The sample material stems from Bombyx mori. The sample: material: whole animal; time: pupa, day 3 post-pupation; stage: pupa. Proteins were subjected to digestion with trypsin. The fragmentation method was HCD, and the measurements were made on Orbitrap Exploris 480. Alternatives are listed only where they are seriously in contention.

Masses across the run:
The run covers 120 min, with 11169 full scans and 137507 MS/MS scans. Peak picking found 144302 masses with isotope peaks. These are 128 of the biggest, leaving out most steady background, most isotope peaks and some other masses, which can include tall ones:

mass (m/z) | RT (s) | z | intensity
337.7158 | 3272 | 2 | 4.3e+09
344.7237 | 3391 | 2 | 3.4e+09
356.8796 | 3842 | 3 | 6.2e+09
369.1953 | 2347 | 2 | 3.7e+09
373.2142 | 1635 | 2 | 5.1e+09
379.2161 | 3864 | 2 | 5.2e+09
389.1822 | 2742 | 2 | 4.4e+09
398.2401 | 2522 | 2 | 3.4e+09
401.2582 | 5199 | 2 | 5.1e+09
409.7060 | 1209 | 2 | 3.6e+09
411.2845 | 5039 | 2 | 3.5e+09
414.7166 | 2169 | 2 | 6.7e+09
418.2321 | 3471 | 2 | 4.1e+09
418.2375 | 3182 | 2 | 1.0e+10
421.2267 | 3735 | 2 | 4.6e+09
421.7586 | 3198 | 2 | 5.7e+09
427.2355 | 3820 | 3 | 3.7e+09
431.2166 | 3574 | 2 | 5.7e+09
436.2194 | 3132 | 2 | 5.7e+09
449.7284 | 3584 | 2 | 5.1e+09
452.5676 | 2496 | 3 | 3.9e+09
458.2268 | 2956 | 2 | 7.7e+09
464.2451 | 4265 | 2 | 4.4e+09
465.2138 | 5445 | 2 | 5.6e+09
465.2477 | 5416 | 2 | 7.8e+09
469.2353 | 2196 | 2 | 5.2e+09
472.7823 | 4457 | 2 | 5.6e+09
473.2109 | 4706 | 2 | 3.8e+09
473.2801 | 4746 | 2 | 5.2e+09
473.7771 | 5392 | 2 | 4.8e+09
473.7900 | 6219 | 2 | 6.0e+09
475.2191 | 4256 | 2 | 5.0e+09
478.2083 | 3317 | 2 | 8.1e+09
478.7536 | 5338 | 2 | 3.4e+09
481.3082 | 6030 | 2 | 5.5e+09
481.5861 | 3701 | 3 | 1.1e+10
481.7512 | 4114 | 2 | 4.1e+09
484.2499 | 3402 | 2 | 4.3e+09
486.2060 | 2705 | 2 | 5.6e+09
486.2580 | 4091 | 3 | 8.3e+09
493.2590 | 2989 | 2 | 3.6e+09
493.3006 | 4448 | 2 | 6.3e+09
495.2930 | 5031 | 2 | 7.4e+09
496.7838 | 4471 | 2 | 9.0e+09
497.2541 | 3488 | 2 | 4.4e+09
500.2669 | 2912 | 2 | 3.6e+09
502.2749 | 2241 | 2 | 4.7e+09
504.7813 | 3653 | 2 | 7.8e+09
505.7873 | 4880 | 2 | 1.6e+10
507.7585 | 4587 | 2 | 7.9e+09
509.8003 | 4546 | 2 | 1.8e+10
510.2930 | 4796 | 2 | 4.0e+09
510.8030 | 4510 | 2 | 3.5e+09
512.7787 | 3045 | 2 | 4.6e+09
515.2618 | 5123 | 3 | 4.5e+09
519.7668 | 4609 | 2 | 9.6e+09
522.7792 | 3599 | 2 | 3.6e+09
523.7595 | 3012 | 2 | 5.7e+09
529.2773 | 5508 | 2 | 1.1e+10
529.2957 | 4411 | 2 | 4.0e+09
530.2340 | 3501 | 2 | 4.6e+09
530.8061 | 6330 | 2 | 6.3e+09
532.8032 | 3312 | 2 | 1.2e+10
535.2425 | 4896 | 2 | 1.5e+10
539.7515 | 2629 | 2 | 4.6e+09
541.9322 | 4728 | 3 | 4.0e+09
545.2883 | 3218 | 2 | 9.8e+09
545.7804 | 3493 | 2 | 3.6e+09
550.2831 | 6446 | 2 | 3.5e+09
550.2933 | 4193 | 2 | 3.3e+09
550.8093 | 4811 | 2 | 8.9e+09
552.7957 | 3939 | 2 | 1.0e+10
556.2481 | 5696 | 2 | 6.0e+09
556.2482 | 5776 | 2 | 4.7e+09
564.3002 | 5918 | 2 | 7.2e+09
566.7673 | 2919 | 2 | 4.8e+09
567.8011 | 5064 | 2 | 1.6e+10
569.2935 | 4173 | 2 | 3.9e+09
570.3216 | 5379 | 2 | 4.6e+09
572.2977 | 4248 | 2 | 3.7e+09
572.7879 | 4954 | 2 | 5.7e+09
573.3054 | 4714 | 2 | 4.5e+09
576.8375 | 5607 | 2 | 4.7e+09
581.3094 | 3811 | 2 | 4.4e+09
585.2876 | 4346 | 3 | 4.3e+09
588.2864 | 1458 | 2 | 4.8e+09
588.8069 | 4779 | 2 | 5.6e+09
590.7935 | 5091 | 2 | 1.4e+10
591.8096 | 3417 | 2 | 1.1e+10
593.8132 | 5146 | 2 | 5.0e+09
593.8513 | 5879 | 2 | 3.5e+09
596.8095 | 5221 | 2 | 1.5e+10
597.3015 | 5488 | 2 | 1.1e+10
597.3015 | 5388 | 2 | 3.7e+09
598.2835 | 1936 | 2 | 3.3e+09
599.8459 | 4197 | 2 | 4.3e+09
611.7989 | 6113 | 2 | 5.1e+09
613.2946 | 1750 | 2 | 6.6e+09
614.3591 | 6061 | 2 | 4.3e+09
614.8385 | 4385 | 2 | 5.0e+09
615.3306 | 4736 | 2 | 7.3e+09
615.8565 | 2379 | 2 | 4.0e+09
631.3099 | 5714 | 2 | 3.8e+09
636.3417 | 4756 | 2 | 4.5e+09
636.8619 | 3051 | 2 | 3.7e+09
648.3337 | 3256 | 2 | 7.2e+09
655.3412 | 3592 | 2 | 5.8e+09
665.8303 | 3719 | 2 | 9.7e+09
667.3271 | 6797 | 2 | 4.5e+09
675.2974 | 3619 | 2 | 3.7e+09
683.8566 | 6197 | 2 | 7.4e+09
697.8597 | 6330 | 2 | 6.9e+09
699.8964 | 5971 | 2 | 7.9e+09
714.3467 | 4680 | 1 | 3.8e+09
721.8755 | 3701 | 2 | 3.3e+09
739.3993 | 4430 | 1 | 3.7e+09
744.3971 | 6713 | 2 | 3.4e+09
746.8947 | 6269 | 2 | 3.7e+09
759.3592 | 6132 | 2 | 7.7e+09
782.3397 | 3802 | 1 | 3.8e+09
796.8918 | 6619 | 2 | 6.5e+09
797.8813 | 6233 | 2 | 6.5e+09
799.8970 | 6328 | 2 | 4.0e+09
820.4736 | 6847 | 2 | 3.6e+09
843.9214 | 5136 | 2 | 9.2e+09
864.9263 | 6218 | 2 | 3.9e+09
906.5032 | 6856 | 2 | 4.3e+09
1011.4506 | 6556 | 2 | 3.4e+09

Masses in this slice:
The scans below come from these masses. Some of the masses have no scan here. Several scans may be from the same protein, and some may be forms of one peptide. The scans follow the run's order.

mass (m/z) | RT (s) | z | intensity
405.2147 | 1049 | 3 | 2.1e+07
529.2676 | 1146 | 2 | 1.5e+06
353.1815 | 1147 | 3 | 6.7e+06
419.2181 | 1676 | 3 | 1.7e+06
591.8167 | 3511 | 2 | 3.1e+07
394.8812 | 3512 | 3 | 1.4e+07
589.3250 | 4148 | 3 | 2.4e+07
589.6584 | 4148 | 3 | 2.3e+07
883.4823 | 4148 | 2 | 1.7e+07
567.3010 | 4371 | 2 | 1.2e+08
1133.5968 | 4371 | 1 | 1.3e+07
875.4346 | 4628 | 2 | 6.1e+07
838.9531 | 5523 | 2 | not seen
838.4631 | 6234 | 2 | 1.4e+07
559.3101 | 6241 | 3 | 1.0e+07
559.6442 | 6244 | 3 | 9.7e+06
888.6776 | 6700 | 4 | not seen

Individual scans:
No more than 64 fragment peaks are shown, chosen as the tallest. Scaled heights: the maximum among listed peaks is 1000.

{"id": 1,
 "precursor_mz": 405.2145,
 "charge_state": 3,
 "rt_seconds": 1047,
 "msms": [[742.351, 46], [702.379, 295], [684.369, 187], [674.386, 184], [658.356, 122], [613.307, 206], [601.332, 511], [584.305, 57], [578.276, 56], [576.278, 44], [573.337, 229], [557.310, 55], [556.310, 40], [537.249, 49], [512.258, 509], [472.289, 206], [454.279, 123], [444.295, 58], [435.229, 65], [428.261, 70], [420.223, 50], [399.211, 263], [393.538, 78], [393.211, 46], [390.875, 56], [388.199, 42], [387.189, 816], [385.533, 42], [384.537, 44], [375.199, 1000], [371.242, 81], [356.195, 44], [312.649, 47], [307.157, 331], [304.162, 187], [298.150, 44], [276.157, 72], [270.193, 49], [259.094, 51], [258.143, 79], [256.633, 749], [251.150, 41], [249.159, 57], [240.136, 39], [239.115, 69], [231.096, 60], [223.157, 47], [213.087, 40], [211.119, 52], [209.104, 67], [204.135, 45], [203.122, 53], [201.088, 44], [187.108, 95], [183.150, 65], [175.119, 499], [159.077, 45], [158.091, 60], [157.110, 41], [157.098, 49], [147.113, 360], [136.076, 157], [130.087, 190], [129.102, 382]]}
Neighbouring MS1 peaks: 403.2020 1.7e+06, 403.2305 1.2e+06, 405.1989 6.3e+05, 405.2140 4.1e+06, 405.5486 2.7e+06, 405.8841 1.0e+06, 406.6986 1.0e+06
Peak identities:
y1 +R: 175.119
y2 +E: 304.162
y3 +A: 375.199
y4 +H: 512.258
y4++: 256.633
y5 +T: 613.307
y5++: 307.157
y6 +E: 742.351
b2 +RL: 270.193
b3 +T: 371.242
b4 +T: 472.289
b5 +E: 601.332
b6 +T: 702.379
b7++ +H: 420.223
y1-H2O: 157.110
y1-NH3: 158.091
y5-H2O++: 298.150
b4-H2O: 454.279
b5-NH3: 584.305
b6-H2O: 684.369
a4: 444.295
a5: 573.337
a6: 674.386
precursor-H2O+++: 399.211
int(AE): 201.088
int(HA): 209.104
int(TH-CO): 211.119
int(TE-H2O): 213.087
int(TE): 231.096
int(TH): 239.115
Candidate: RLTTETHAER 0.99
From: Aminopeptidase (I3VR78)

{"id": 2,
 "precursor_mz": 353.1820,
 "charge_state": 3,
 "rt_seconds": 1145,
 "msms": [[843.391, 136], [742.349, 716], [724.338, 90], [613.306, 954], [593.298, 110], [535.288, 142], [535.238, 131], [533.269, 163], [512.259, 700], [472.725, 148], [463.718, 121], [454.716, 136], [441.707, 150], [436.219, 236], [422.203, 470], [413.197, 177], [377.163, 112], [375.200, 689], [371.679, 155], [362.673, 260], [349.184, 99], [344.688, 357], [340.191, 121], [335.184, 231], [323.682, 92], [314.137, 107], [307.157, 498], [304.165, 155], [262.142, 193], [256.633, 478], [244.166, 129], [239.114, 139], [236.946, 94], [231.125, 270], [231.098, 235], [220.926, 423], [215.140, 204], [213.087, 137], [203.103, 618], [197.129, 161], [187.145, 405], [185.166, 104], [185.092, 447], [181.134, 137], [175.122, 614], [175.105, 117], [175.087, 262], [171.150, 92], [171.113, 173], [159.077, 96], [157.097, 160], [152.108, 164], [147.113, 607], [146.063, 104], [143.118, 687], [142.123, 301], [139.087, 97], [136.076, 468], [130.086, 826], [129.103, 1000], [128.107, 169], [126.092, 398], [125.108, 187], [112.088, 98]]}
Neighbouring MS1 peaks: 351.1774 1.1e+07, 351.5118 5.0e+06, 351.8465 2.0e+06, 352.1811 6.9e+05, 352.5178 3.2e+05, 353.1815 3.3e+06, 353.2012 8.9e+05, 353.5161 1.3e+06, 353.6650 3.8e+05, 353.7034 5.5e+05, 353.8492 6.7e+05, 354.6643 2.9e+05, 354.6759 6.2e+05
Against scan 1, this peptide measures about 156.10 Da lighter. The peaks in common include that scan's y1, y2, y3, y4, y4++, y5, y5++ and y6. Shifted by that mass: that scan's b3 to 215.140 (b2 here).
Peak identities:
y1 +R: 175.122
y2 +E: 304.165
y3 +A: 375.200
y4 +H: 512.259
y4++: 256.633
y5 +T: 613.306
y5++: 307.157
y6 +E: 742.349
y6++: 371.679
y7 +T: 843.391
y7++: 422.203
y8++ +T: 472.725
b2 +LT: 215.140
y6-H2O: 724.338
y6-H2O++: 362.673
y7-H2O++: 413.197
y8-H2O++: 463.718
b2-H2O: 197.129
a2: 187.145
imm(R-NH3): 112.088
Candidate: LTTETHAER 0.99
From: Aminopeptidase (I3VR78)

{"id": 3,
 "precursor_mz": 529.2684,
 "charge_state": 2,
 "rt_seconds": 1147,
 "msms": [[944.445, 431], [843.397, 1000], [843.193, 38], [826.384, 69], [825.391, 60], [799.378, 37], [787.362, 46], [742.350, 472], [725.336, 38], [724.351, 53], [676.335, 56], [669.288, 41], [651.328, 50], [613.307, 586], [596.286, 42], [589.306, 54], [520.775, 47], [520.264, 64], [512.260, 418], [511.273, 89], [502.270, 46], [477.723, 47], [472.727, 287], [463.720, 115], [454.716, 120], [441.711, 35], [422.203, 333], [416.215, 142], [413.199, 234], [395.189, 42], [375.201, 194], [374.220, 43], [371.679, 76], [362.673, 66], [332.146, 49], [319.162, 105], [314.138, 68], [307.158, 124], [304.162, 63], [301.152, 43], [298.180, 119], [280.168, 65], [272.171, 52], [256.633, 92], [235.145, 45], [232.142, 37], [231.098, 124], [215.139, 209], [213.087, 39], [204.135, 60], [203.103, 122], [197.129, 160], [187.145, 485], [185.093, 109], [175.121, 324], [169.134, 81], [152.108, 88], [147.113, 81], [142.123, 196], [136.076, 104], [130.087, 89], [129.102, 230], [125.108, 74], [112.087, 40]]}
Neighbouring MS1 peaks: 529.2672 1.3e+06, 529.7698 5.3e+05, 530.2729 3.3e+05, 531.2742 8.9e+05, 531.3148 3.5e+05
The same neutral mass as scan 2, at another charge and at about the same time. Shared peaks include scan 2's y4++, y5, y5++, y6, y6++, y7, y7++ and y8++.
Peak identities:
y1 +R: 175.121
y2 +E: 304.162
y3 +A: 375.201
y4 +H: 512.260
y4++: 256.633
y5 +T: 613.307
y5++: 307.158
y6 +E: 742.350
y6++: 371.679
y7 +T: 843.397
y7++: 422.203
y8 +T: 944.445
y8++: 472.727
b2 +LT: 215.139
y5-NH3: 596.286
y6-H2O++: 362.673
y7-H2O: 825.391
y7-H2O++: 413.199
y8-H2O++: 463.720
b2-H2O: 197.129
b3-H2O: 298.180
a2: 187.145
precursor-H2O++: 520.264
int(TT-H2O): 185.093
int(TT): 203.103
int(TE-H2O): 213.087
int(TE): 231.098
int(TTE-H2O): 314.138
int(TTE): 332.146
imm(R-NH3): 112.087
Candidate: LTTETHAER 0.99
From: Aminopeptidase (I3VR78)

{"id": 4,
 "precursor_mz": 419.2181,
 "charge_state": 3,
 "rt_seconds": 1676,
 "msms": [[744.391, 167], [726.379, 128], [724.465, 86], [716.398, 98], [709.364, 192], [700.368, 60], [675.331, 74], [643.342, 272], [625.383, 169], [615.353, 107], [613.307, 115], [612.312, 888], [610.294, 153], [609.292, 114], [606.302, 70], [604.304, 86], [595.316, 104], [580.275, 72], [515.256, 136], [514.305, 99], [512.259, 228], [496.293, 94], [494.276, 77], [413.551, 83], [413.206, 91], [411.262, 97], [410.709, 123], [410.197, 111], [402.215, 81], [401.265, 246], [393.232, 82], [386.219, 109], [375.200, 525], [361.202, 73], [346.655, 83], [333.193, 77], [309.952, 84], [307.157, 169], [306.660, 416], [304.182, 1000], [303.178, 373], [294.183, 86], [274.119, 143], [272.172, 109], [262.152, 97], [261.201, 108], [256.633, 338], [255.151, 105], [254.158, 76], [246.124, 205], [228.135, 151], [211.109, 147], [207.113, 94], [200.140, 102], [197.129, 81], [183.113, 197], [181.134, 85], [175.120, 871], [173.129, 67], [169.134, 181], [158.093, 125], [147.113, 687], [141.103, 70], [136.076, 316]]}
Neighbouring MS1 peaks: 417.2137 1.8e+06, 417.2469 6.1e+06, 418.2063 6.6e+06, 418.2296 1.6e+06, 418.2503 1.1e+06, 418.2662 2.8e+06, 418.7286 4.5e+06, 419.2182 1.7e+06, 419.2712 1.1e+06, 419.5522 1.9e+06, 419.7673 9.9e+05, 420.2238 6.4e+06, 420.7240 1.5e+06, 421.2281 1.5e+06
Peak identities:
y1 +R: 175.120
y3 +AE: 375.200
y4 +H: 512.259
y4++: 256.633
y5 +T: 613.307
y5++: 307.157
b4: 514.305
b5 +E: 643.342
b6 +T: 744.391
y1-NH3: 158.093
b4-H2O: 496.293
b6-H2O: 726.379
a6: 716.398
Candidate: (ac)-RLTTETHAER 0.50
From: Aminopeptidase (I3VR78), if the peptide is right

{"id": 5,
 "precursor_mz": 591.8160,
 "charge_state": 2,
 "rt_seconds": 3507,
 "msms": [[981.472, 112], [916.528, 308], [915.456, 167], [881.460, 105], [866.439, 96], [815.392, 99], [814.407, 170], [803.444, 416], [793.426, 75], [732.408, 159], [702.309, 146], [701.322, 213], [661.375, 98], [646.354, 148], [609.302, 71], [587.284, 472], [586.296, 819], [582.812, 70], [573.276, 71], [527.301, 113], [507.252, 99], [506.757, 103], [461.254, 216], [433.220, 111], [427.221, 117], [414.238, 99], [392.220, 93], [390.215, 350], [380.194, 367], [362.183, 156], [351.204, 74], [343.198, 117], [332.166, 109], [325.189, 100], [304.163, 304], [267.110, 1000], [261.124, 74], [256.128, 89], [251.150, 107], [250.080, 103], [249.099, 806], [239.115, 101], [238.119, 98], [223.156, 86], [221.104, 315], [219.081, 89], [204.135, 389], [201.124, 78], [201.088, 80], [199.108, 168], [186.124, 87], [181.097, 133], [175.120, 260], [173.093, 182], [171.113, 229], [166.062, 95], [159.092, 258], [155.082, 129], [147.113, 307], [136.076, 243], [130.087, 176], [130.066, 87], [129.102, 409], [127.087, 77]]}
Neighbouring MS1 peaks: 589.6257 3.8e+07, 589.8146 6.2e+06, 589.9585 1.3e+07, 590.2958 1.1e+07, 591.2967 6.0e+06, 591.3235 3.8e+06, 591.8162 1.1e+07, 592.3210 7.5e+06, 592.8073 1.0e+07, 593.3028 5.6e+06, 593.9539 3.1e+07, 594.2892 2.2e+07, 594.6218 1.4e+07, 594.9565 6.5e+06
Peak identities:
y1 +K: 147.113
y2 +G: 204.135
y3 +W: 390.215
y4 +A: 461.254
y6 +SI: 661.375
y7 +A: 732.408
y8 +A: 803.444
y9 +I: 916.528
y10++ +H: 527.301
b2 +EH: 267.110
b3 +I: 380.194
b6 +AAS: 609.302
b8 +IA: 793.426
y1-H2O: 129.102
y1-NH3: 130.087
y2-H2O: 186.124
b2-H2O: 249.099
b3-H2O: 362.183
b4-H2O: 433.220
a2: 239.115
precursor-H2O++: 582.812
int(SI): 201.124
int(HI-CO): 223.156
int(HI): 251.150
int(IAAS): 343.198
imm(W): 159.092
Candidate: EHIAASIAWGK 0.99
From: Aminopeptidase (I3VR78)
Likely also present: LGPTLDPANER, 2+, precursor 591.81. Ions: b2 171.113, y1 175.120, y2 304.163, y5 586.296, y6 701.322, y7 814.407, y8 915.456

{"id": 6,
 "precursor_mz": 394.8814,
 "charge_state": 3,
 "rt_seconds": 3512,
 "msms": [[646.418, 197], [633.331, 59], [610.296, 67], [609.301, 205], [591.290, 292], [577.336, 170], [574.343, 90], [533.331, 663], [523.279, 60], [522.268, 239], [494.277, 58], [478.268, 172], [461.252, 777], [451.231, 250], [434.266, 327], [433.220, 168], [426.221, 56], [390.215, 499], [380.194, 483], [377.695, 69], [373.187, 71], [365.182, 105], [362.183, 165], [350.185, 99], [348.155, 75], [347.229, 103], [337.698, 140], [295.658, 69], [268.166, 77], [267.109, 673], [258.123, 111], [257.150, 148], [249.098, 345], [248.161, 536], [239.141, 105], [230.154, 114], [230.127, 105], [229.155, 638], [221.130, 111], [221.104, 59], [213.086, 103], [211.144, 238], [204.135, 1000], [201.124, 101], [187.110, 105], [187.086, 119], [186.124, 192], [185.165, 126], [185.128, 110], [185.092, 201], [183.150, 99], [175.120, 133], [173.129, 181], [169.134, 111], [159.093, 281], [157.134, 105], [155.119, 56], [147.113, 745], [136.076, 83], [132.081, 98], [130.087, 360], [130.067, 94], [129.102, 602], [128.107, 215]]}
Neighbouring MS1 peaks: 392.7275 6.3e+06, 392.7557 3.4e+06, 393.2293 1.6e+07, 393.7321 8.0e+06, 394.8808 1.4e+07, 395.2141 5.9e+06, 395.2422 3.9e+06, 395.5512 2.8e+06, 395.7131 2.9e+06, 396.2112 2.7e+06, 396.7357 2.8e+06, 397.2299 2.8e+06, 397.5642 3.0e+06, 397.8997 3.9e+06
Same neutral mass as scan 5, at another charge and at about the same time. Shared peaks include scan 5's b2, b3, b6, y1, y2, y3 and y4.
Peak identities:
y1 +K: 147.113
y2 +G: 204.135
y3 +W: 390.215
y4 +A: 461.252
b2 +EH: 267.109
b3 +I: 380.194
b4 +A: 451.231
b5 +A: 522.268
b6 +S: 609.301
y1-H2O: 129.102
y1-NH3: 130.087
y2-H2O: 186.124
y2-NH3: 187.110
y3-NH3: 373.187
b2-H2O: 249.098
b3-H2O: 362.183
b4-H2O: 433.220
b6-H2O: 591.290
int(IA-CO): 157.134
int(SI-CO): 173.129
int(IA): 185.128
int(SI): 201.124
int(AW-CO): 230.127
int(AW): 258.123
imm(W): 159.093
Candidate: EHIAASIAWGK 0.99
From: Aminopeptidase (I3VR78)

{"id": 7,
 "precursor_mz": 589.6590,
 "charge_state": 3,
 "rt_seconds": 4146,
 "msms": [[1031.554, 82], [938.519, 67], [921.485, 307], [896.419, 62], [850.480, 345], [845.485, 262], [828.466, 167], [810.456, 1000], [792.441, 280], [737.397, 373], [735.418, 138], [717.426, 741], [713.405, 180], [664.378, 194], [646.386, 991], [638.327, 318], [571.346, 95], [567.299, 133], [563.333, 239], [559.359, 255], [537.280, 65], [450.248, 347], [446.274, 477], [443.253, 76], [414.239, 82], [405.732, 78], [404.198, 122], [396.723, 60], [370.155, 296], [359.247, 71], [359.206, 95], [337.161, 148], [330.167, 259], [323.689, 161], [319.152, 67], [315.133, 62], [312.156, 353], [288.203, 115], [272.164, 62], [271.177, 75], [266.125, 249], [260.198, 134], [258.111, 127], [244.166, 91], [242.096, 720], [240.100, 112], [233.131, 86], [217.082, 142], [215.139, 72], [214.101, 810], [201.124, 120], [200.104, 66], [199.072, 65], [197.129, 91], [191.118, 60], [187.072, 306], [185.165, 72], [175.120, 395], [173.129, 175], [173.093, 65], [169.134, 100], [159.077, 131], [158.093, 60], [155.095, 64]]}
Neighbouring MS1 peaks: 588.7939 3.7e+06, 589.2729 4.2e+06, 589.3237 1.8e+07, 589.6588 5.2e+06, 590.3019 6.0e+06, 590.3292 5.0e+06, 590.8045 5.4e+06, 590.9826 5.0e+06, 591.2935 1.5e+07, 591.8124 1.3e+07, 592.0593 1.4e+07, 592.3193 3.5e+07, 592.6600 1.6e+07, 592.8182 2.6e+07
Peak identities:
y1 +R: 175.120
y2 +I: 288.203
y3 +A: 359.247
y4 +S: 446.274
y5 +I: 559.359
y6 +S: 646.386
y7 +A: 717.426
y8 +Q: 845.485
y10 +GE: 1031.554
b2 +HQ: 266.125
b3 +A: 337.161
b4 +I: 450.248
b5 +L: 563.333
b6 +T: 664.378
b7 +A: 735.418
b8 +G: 792.441
b8++: 396.723
b9 +E: 921.485
y1-NH3: 158.093
y2-NH3: 271.177
y8-NH3: 828.466
y8-H2O++: 414.239
b3-H2O: 319.152
b6-H2O++: 323.689
b7-H2O++: 359.206
int(AS): 159.077
int(TA): 173.093
int(SI-CO): 173.129
int(GE): 187.072
int(LT-H2O): 197.129
int(QA): 200.104
int(SI): 201.124
int(LT): 215.139
int(EQ-H2O): 240.100
int(EQ): 258.111
int(GEQ): 315.133
Candidate: HQAILTAGEQASISAIR via the M+1 peak 0.99
From: Aminopeptidase (I3VR78)

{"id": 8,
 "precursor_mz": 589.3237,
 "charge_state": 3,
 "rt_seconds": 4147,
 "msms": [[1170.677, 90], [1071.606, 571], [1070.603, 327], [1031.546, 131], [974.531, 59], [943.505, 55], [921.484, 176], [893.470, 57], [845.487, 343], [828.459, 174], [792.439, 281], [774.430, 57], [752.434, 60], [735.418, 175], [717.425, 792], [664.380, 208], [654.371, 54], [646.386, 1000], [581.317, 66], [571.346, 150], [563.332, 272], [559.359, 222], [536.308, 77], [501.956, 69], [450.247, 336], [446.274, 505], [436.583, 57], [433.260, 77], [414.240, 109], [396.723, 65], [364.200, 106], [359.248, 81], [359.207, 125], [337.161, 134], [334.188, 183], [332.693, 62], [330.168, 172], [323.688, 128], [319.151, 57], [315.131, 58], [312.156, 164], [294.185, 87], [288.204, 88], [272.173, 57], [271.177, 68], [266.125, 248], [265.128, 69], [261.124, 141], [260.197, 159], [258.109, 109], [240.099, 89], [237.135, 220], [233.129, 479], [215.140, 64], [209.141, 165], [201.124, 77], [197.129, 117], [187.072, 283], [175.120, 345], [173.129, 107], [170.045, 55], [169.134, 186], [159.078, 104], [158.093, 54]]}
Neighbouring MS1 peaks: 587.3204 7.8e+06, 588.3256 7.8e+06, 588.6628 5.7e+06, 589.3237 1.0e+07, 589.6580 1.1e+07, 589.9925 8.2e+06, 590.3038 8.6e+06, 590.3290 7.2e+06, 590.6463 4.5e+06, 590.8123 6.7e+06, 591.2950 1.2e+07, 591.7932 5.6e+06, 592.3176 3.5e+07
Peak identities:
y1 +R: 175.120
y2 +I: 288.204
y4 +SA: 446.274
y5 +I: 559.359
y6 +S: 646.386
y7 +A: 717.425
y8 +Q: 845.487
y9 +E: 974.531
y10 +G: 1031.546
b2 +HQ: 266.125
b3 +A: 337.161
b4 +I: 450.247
b5 +L: 563.332
b6 +T: 664.380
b6++: 332.693
b7 +A: 735.418
b8 +G: 792.439
b8++: 396.723
b9 +E: 921.484
y1-NH3: 158.093
y2-NH3: 271.177
y8-NH3: 828.459
y8-H2O++: 414.240
b3-H2O: 319.151
b6-H2O++: 323.688
b7-H2O++: 359.207
b8-H2O: 774.430
int(AS): 159.078
int(SI-CO): 173.129
int(GE): 187.072
int(LT-H2O): 197.129
int(SI): 201.124
int(LT): 215.140
int(EQ-H2O): 240.099
int(EQ): 258.109
int(GEQ): 315.131
Candidate: HQAILTAGEQASISAIR 0.99
From: Aminopeptidase (I3VR78)

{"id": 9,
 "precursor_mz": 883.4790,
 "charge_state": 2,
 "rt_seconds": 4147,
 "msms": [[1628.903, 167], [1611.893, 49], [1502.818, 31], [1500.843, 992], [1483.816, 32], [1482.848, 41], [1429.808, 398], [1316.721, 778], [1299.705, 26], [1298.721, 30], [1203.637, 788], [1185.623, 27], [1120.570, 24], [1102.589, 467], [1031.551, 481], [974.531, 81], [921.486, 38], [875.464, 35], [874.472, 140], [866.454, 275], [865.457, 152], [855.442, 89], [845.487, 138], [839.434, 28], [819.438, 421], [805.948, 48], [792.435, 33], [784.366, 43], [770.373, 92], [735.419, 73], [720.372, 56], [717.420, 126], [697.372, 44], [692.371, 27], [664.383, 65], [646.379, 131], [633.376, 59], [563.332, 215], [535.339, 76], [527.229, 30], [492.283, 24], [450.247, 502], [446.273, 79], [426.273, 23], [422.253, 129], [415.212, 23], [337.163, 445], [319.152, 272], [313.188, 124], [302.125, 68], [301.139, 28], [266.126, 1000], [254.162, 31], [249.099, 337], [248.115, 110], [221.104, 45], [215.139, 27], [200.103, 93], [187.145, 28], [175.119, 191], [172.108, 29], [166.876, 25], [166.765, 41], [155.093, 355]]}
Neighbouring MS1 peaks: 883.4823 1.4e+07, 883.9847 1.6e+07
The same neutral mass as scan 8, at another charge and at about the same time. Recurring here: scan 8's b7, b8, b9, y1, y4, y8, y9 and y10.
Peak identities:
y1 +R: 175.119
y4 +SAI: 446.273
y8: 845.487
y9 +E: 974.531
y10 +G: 1031.551
y11 +A: 1102.589
y12 +T: 1203.637
y13 +L: 1316.721
y14 +I: 1429.808
y15 +A: 1500.843
y16 +Q: 1628.903
b2 +HQ: 266.126
b3 +A: 337.163
b4 +I: 450.247
b5 +L: 563.332
b6 +T: 664.383
b7 +A: 735.419
b8 +G: 792.435
b9 +E: 921.486
b11 +QA: 1120.570
y12-H2O: 1185.623
y13-H2O: 1298.721
y13-NH3: 1299.705
y15-NH3: 1483.816
y16-H2O++: 805.948
b2-H2O: 248.115
b2-NH3: 249.099
b3-H2O: 319.152
a4: 422.253
a5: 535.339
precursor-H2O++: 874.472
int(QA-CO): 172.108
int(LT-CO): 187.145
int(QA): 200.103
int(LT): 215.139
int(QAI): 313.188
int(QAIL): 426.273
Candidate: HQAILTAGEQASISAIR 0.99
From: Aminopeptidase (I3VR78)

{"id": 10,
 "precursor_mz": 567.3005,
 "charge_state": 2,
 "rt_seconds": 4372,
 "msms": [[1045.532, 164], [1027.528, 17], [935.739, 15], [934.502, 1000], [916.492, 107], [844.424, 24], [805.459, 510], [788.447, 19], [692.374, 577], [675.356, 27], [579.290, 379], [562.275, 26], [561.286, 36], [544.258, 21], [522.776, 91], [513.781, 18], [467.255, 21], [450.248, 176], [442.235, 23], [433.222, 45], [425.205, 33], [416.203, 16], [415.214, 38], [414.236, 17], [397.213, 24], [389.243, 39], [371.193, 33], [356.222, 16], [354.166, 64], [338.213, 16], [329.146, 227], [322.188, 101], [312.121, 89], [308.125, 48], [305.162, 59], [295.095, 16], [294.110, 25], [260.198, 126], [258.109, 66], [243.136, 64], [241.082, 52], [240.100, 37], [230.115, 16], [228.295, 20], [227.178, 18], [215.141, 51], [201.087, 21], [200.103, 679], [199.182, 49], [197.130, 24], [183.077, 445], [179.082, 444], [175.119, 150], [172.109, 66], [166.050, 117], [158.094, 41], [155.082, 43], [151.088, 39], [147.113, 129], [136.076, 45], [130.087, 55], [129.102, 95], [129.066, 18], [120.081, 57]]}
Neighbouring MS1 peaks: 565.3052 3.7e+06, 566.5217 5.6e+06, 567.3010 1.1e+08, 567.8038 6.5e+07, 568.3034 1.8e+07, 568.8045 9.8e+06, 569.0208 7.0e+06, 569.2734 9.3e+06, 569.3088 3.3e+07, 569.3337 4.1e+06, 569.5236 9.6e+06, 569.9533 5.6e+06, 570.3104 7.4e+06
Peak identities:
y1 +R: 175.119
y2 +F: 322.188
y3 +Q: 450.248
y4 +E: 579.290
y5 +L: 692.374
y6 +L: 805.459
y7 +E: 934.502
b2 +AQ: 200.103
b3 +E: 329.146
b4 +L: 442.235
y1-NH3: 158.094
y2-NH3: 305.162
y3-NH3: 433.222
y7-H2O: 916.492
y8-NH3: 1045.532
y8-H2O++: 522.776
b2-NH3: 183.077
b3-NH3: 312.121
b4-NH3: 425.205
a2: 172.109
a4: 414.236
int(LL-CO): 199.182
int(EL-CO): 215.141
int(LL): 227.178
int(QE-CO): 230.115
int(QE-H2O): 240.100
int(EL): 243.136
int(QE): 258.109
int(ELL): 356.222
int(QEL): 371.193
imm(F): 120.081
Candidate: AQELLEQFR 0.99
From: Aminopeptidase (I3VR78)

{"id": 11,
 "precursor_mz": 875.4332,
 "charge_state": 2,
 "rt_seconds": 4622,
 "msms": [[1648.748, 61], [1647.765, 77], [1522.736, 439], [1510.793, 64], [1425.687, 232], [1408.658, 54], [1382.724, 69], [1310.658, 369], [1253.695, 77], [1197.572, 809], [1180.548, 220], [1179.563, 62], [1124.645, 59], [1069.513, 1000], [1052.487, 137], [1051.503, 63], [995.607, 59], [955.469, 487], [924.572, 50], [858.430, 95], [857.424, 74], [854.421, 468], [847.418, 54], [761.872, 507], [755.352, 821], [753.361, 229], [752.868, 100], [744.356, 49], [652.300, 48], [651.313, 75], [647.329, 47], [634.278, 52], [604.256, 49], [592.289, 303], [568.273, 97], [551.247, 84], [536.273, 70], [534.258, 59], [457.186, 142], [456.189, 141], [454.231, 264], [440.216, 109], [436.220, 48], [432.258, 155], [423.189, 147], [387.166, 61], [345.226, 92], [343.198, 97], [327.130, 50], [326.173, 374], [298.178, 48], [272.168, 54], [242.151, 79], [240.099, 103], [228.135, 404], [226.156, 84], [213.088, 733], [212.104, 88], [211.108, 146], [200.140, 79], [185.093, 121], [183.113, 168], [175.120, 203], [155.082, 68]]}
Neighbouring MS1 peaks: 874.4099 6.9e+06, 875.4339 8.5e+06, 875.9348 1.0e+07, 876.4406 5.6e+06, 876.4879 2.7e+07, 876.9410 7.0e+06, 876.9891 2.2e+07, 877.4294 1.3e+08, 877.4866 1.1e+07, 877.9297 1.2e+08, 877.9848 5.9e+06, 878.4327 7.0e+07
Peak identities:
y1 +R: 175.120
y3 +GL: 345.226
y4 +S: 432.258
y5 +C(cam): 592.289
y6 +Y: 755.352
y7 +V: 854.421
y8 +T: 955.469
y9 +N: 1069.513
y10 +Q: 1197.572
y11 +L: 1310.658
y12 +D: 1425.687
y13 +P: 1522.736
y13++: 761.872
b2 +LN: 228.135
b4 +PD: 440.216
y9-H2O: 1051.503
y9-NH3: 1052.487
y10-H2O: 1179.563
y10-NH3: 1180.548
y12-NH3: 1408.658
y13-H2O++: 752.868
y13-NH3++: 753.361
b2-NH3: 211.108
b4-NH3: 423.189
b5-NH3: 536.273
a2: 200.140
int(PD-CO): 185.093
int(NP): 212.104
int(PD): 213.088
int(LQ): 242.151
int(PDL): 326.173
int(NPD): 327.130
int(PDLQ): 454.231
int(PDLQN): 568.273
Candidate: LNPDLQNTVYC(cam)SGLR 0.99
From: Aminopeptidase (I3VR78)

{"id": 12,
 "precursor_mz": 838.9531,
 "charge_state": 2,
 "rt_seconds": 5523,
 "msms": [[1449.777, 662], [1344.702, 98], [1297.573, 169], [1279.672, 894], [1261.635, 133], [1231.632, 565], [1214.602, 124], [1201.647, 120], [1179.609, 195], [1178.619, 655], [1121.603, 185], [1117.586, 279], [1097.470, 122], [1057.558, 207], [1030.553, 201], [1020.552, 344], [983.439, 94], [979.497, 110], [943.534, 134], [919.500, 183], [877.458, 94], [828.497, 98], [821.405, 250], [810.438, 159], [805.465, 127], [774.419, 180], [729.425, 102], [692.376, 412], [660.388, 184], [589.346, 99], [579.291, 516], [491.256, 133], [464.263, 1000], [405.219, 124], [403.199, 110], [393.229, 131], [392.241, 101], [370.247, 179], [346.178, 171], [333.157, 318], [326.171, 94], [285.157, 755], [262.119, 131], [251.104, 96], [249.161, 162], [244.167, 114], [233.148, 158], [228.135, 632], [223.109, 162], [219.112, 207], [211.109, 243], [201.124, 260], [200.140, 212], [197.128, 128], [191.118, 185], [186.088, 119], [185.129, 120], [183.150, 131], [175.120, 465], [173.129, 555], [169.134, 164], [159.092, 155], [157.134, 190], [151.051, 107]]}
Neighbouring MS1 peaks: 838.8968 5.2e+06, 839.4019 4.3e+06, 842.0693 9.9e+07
Peak identities:
y1 +R: 175.120
y3 +FA: 393.229
y4 +A: 464.263
y5 +N(deam): 579.291
y6 +L: 692.376
y7 +I: 805.465
y8 +N: 919.500
y9 +T: 1020.552
y10 +T: 1121.603
y11 +G: 1178.619
y12 +T: 1279.672
y14 +GL: 1449.777
b2 +VQ: 228.135
b3 +G: 285.157
b2-NH3: 211.109
a2: 200.140
int(QG): 186.088
int(AF-CO): 191.118
int(AF): 219.112
Candidate: VQGLTGTTNILN(deam)AFAR 0.99
From: Aminopeptidase (I3VR78)

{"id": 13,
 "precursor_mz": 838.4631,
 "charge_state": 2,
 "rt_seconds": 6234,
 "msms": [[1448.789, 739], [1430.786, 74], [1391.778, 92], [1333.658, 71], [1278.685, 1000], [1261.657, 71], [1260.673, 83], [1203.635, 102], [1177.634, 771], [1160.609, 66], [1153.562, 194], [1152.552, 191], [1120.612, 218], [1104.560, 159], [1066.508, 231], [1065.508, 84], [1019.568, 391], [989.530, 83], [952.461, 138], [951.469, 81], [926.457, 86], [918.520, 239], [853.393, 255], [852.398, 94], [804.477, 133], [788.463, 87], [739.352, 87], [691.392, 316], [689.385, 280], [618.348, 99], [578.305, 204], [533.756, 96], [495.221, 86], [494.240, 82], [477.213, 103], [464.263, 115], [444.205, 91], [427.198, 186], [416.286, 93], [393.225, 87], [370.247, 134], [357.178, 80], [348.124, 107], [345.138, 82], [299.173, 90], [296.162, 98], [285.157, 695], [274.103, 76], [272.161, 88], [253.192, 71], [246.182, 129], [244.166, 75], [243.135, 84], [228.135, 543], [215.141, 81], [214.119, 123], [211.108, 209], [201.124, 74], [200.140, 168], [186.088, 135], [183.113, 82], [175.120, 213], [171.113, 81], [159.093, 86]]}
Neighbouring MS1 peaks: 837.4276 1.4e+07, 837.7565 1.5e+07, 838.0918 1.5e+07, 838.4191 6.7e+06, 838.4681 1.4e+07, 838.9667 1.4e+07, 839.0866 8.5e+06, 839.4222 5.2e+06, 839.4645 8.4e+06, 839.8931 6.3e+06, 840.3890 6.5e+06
Relative to scan 12, this peptide measures about 0.98 Da lighter. Shared peaks include scan 12's b2, b3, y1, y3 and y4. Moved by the same mass: scan 12's y5 to 578.305, y6 to 691.392, y7 to 804.477, y8 to 918.520, y9 to 1019.568.
Peak identities:
y1 +R: 175.120
y3 +FA: 393.225
y4 +A: 464.263
y5 +N: 578.305
y6 +L: 691.392
y7 +I: 804.477
y8 +N: 918.520
y9 +T: 1019.568
y10 +T: 1120.612
y11 +G: 1177.634
y12 +T: 1278.685
y13 +L: 1391.778
y14 +G: 1448.789
b2 +VQ: 228.135
b3 +G: 285.157
y11-NH3: 1160.609
y12-H2O: 1260.673
y12-NH3: 1261.657
b2-NH3: 211.108
a2: 200.140
int(GL): 171.113
int(QG): 186.088
int(LT): 215.141
int(GLT): 272.161
int(QGL): 299.173
Candidate: VQGLTGTTNILNAFAR 0.99
From: Aminopeptidase (I3VR78)

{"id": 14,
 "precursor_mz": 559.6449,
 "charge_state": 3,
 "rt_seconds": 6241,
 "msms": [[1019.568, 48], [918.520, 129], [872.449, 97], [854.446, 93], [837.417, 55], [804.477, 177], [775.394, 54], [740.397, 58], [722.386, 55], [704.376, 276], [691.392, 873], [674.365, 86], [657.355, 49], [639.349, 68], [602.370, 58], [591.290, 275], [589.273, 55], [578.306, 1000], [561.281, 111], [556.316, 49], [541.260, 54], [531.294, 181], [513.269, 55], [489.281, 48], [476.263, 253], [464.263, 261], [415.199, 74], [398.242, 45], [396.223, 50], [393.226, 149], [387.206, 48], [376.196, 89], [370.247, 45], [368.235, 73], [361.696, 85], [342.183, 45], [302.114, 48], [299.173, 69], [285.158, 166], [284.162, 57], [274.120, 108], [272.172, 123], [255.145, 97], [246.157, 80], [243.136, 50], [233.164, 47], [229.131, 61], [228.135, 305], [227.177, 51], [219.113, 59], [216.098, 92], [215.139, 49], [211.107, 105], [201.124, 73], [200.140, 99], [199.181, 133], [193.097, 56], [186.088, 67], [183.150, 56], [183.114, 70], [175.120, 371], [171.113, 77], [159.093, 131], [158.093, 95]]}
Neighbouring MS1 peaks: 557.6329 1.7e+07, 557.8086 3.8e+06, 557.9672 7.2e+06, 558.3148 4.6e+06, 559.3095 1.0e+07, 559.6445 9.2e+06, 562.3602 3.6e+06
Peak identities:
y1 +R: 175.120
y2 +A: 246.157
y3 +F: 393.226
y4 +A: 464.263
y5 +N: 578.306
y6 +L: 691.392
y7 +I: 804.477
y8 +N: 918.520
y9 +T: 1019.568
b2 +VQ: 228.135
b3 +G: 285.158
b4 +L: 398.242
b6 +TG: 556.316
b7 +T: 657.355
b9 +TN: 872.449
y1-NH3: 158.093
y2-NH3: 229.131
y3-NH3: 376.196
y5-NH3: 561.281
y6-NH3: 674.365
b2-NH3: 211.107
b7-H2O: 639.349
b8-H2O: 740.397
b9-H2O: 854.446
a2: 200.140
a4: 370.247
int(GL): 171.113
int(QG): 186.088
int(IL-CO): 199.181
int(LT): 215.139
int(TN): 216.098
int(AF): 219.113
int(IL): 227.177
int(QGL): 299.173
Candidate: VQGLTGTTNILNAFAR via the M+1 peak 0.99
From: Aminopeptidase (I3VR78)

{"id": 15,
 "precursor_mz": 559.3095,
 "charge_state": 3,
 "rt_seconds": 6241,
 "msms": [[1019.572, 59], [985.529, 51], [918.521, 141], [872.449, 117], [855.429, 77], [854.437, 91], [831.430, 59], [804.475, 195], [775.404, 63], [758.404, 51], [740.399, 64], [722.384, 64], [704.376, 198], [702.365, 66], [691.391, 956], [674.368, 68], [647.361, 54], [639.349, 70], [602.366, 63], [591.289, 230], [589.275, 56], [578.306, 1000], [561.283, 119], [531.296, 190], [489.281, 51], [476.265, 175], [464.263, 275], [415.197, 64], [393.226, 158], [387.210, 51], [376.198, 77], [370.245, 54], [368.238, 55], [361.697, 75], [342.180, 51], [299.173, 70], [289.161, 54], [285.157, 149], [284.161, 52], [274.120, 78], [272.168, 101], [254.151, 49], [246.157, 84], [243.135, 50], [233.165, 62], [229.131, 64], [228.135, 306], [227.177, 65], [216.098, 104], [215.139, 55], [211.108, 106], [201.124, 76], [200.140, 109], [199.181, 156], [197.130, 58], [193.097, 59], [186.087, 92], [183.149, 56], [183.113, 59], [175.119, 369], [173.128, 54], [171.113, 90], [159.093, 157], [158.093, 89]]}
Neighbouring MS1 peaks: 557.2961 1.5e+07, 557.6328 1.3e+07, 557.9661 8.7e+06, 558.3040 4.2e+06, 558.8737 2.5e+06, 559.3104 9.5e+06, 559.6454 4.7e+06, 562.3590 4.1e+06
The same neutral mass as scan 13, at another charge and at about the same time. Recurring here: that scan's y1, y3, y4, y5, y6, y7, y8 and y9.
Peak identities:
y1 +R: 175.119
y2 +A: 246.157
y3 +F: 393.226
y4 +A: 464.263
y5 +N: 578.306
y6 +L: 691.391
y7 +I: 804.475
y8 +N: 918.521
y9 +T: 1019.572
b2 +VQ: 228.135
b3 +G: 285.157
b8: 758.404
b9 +N: 872.449
b10 +I: 985.529
y1-NH3: 158.093
y2-NH3: 229.131
y3-NH3: 376.198
y5-NH3: 561.283
y6-NH3: 674.368
b2-NH3: 211.108
b7-H2O: 639.349
b8-H2O: 740.399
b9-H2O: 854.437
b9-NH3: 855.429
a2: 200.140
int(GL): 171.113
int(QG): 186.087
int(LT-H2O): 197.130
int(IL-CO): 199.181
int(LT): 215.139
int(TN): 216.098
int(IL): 227.177
int(QGL): 299.173
Candidate: VQGLTGTTNILNAFAR 0.99
From: Aminopeptidase (I3VR78)

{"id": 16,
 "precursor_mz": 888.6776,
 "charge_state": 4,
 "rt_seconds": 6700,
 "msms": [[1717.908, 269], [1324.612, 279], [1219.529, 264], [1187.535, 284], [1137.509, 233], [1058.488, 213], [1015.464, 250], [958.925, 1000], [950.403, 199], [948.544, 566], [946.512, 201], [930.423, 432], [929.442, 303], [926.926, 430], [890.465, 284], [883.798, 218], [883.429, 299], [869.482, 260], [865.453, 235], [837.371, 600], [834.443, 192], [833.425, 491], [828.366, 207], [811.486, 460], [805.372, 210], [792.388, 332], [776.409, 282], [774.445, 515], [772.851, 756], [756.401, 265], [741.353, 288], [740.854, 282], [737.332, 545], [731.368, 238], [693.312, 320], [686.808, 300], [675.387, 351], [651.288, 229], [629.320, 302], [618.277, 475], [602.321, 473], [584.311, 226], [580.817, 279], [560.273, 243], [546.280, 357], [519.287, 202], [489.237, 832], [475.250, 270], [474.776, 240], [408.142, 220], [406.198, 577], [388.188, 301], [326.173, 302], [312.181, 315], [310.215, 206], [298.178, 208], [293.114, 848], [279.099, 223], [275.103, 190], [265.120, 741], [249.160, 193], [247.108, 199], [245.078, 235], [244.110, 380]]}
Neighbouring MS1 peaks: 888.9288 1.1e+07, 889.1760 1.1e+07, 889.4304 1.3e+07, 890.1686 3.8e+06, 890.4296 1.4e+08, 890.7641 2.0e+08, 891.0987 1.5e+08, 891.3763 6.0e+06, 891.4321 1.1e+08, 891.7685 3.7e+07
Peak identities:
y2 +HR: 312.181
y3 +Y: 475.250
y4 +A: 546.280
y5 +M(ox): 693.312
y6 +V: 792.388
y7 +H: 929.442
y8 +E: 1058.488
y9 +E: 1187.535
y10++ +N: 651.288
y11++ +A: 686.808
y12++ +T: 737.332
y13++ +A: 772.851
y14++ +E: 837.371
y15++ +W: 930.423
y16++ +G: 958.925
y17++ +I: 1015.464
y19++ +DE: 1137.509
b2 +EY: 293.114
b3 +L: 406.198
b4 +L: 519.287
y5-CH4SO: 629.320
y13-CH4SO++: 740.854
y14-CH4SO++: 805.372
y14-H2O++: 828.366
y16-CH4SO++: 926.926
y16-NH3++: 950.403
b2-H2O: 275.103
b3-H2O: 388.188
b5-H2O: 602.321
a2: 265.120
int(GW): 244.110
int(DE): 245.078
int(YD): 279.099
int(YDE): 408.142
int(PLYD): 489.237
int(PLYDE): 618.277
int(PLYDEI): 731.368
y13-CH4SO++ iso1: 741.353
Candidate: EYLLTLTAPLYDEIGWEATANEEHVM(ox)AYHR 0.99
From: Aminopeptidase (I3VR78)

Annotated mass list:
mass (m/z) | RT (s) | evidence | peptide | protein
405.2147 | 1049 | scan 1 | RLTTETHAER | Aminopeptidase (I3VR78)
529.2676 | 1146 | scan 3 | LTTETHAER | Aminopeptidase (I3VR78)
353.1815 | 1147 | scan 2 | LTTETHAER | Aminopeptidase (I3VR78)
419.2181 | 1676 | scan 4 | (ac)-RLTTETHAER (only a guess) | Aminopeptidase (I3VR78), if the peptide is right
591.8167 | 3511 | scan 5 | EHIAASIAWGK | Aminopeptidase (I3VR78)
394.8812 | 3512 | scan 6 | EHIAASIAWGK | Aminopeptidase (I3VR78)
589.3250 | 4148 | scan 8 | HQAILTAGEQASISAIR | Aminopeptidase (I3VR78)
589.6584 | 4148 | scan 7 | HQAILTAGEQASISAIR via the M+1 peak | Aminopeptidase (I3VR78)
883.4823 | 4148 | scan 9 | HQAILTAGEQASISAIR | Aminopeptidase (I3VR78)
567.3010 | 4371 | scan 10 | AQELLEQFR | Aminopeptidase (I3VR78)
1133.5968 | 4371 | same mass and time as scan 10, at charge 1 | AQELLEQFR | Aminopeptidase (I3VR78)
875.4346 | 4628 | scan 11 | LNPDLQNTVYC(cam)SGLR | Aminopeptidase (I3VR78)
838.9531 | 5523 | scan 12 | VQGLTGTTNILN(deam)AFAR | Aminopeptidase (I3VR78)
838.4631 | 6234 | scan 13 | VQGLTGTTNILNAFAR | Aminopeptidase (I3VR78)
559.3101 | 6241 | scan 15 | VQGLTGTTNILNAFAR | Aminopeptidase (I3VR78)
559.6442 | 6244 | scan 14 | VQGLTGTTNILNAFAR via the M+1 peak | Aminopeptidase (I3VR78)
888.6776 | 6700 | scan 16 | EYLLTLTAPLYDEIGWEATANEEHVM(ox)AYHR | Aminopeptidase (I3VR78)

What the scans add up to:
- Scans 1, 2, 3, 5, 6, 7, 8, 9, 10, 11, 12, 13, 14, 15 and 16: 8 peptides of Aminopeptidase (I3VR78). These scans cover residues 674-703, 722-730, 737-751, 833-858 and 866-893 of its 939 residues. Scan 4 may belong here too.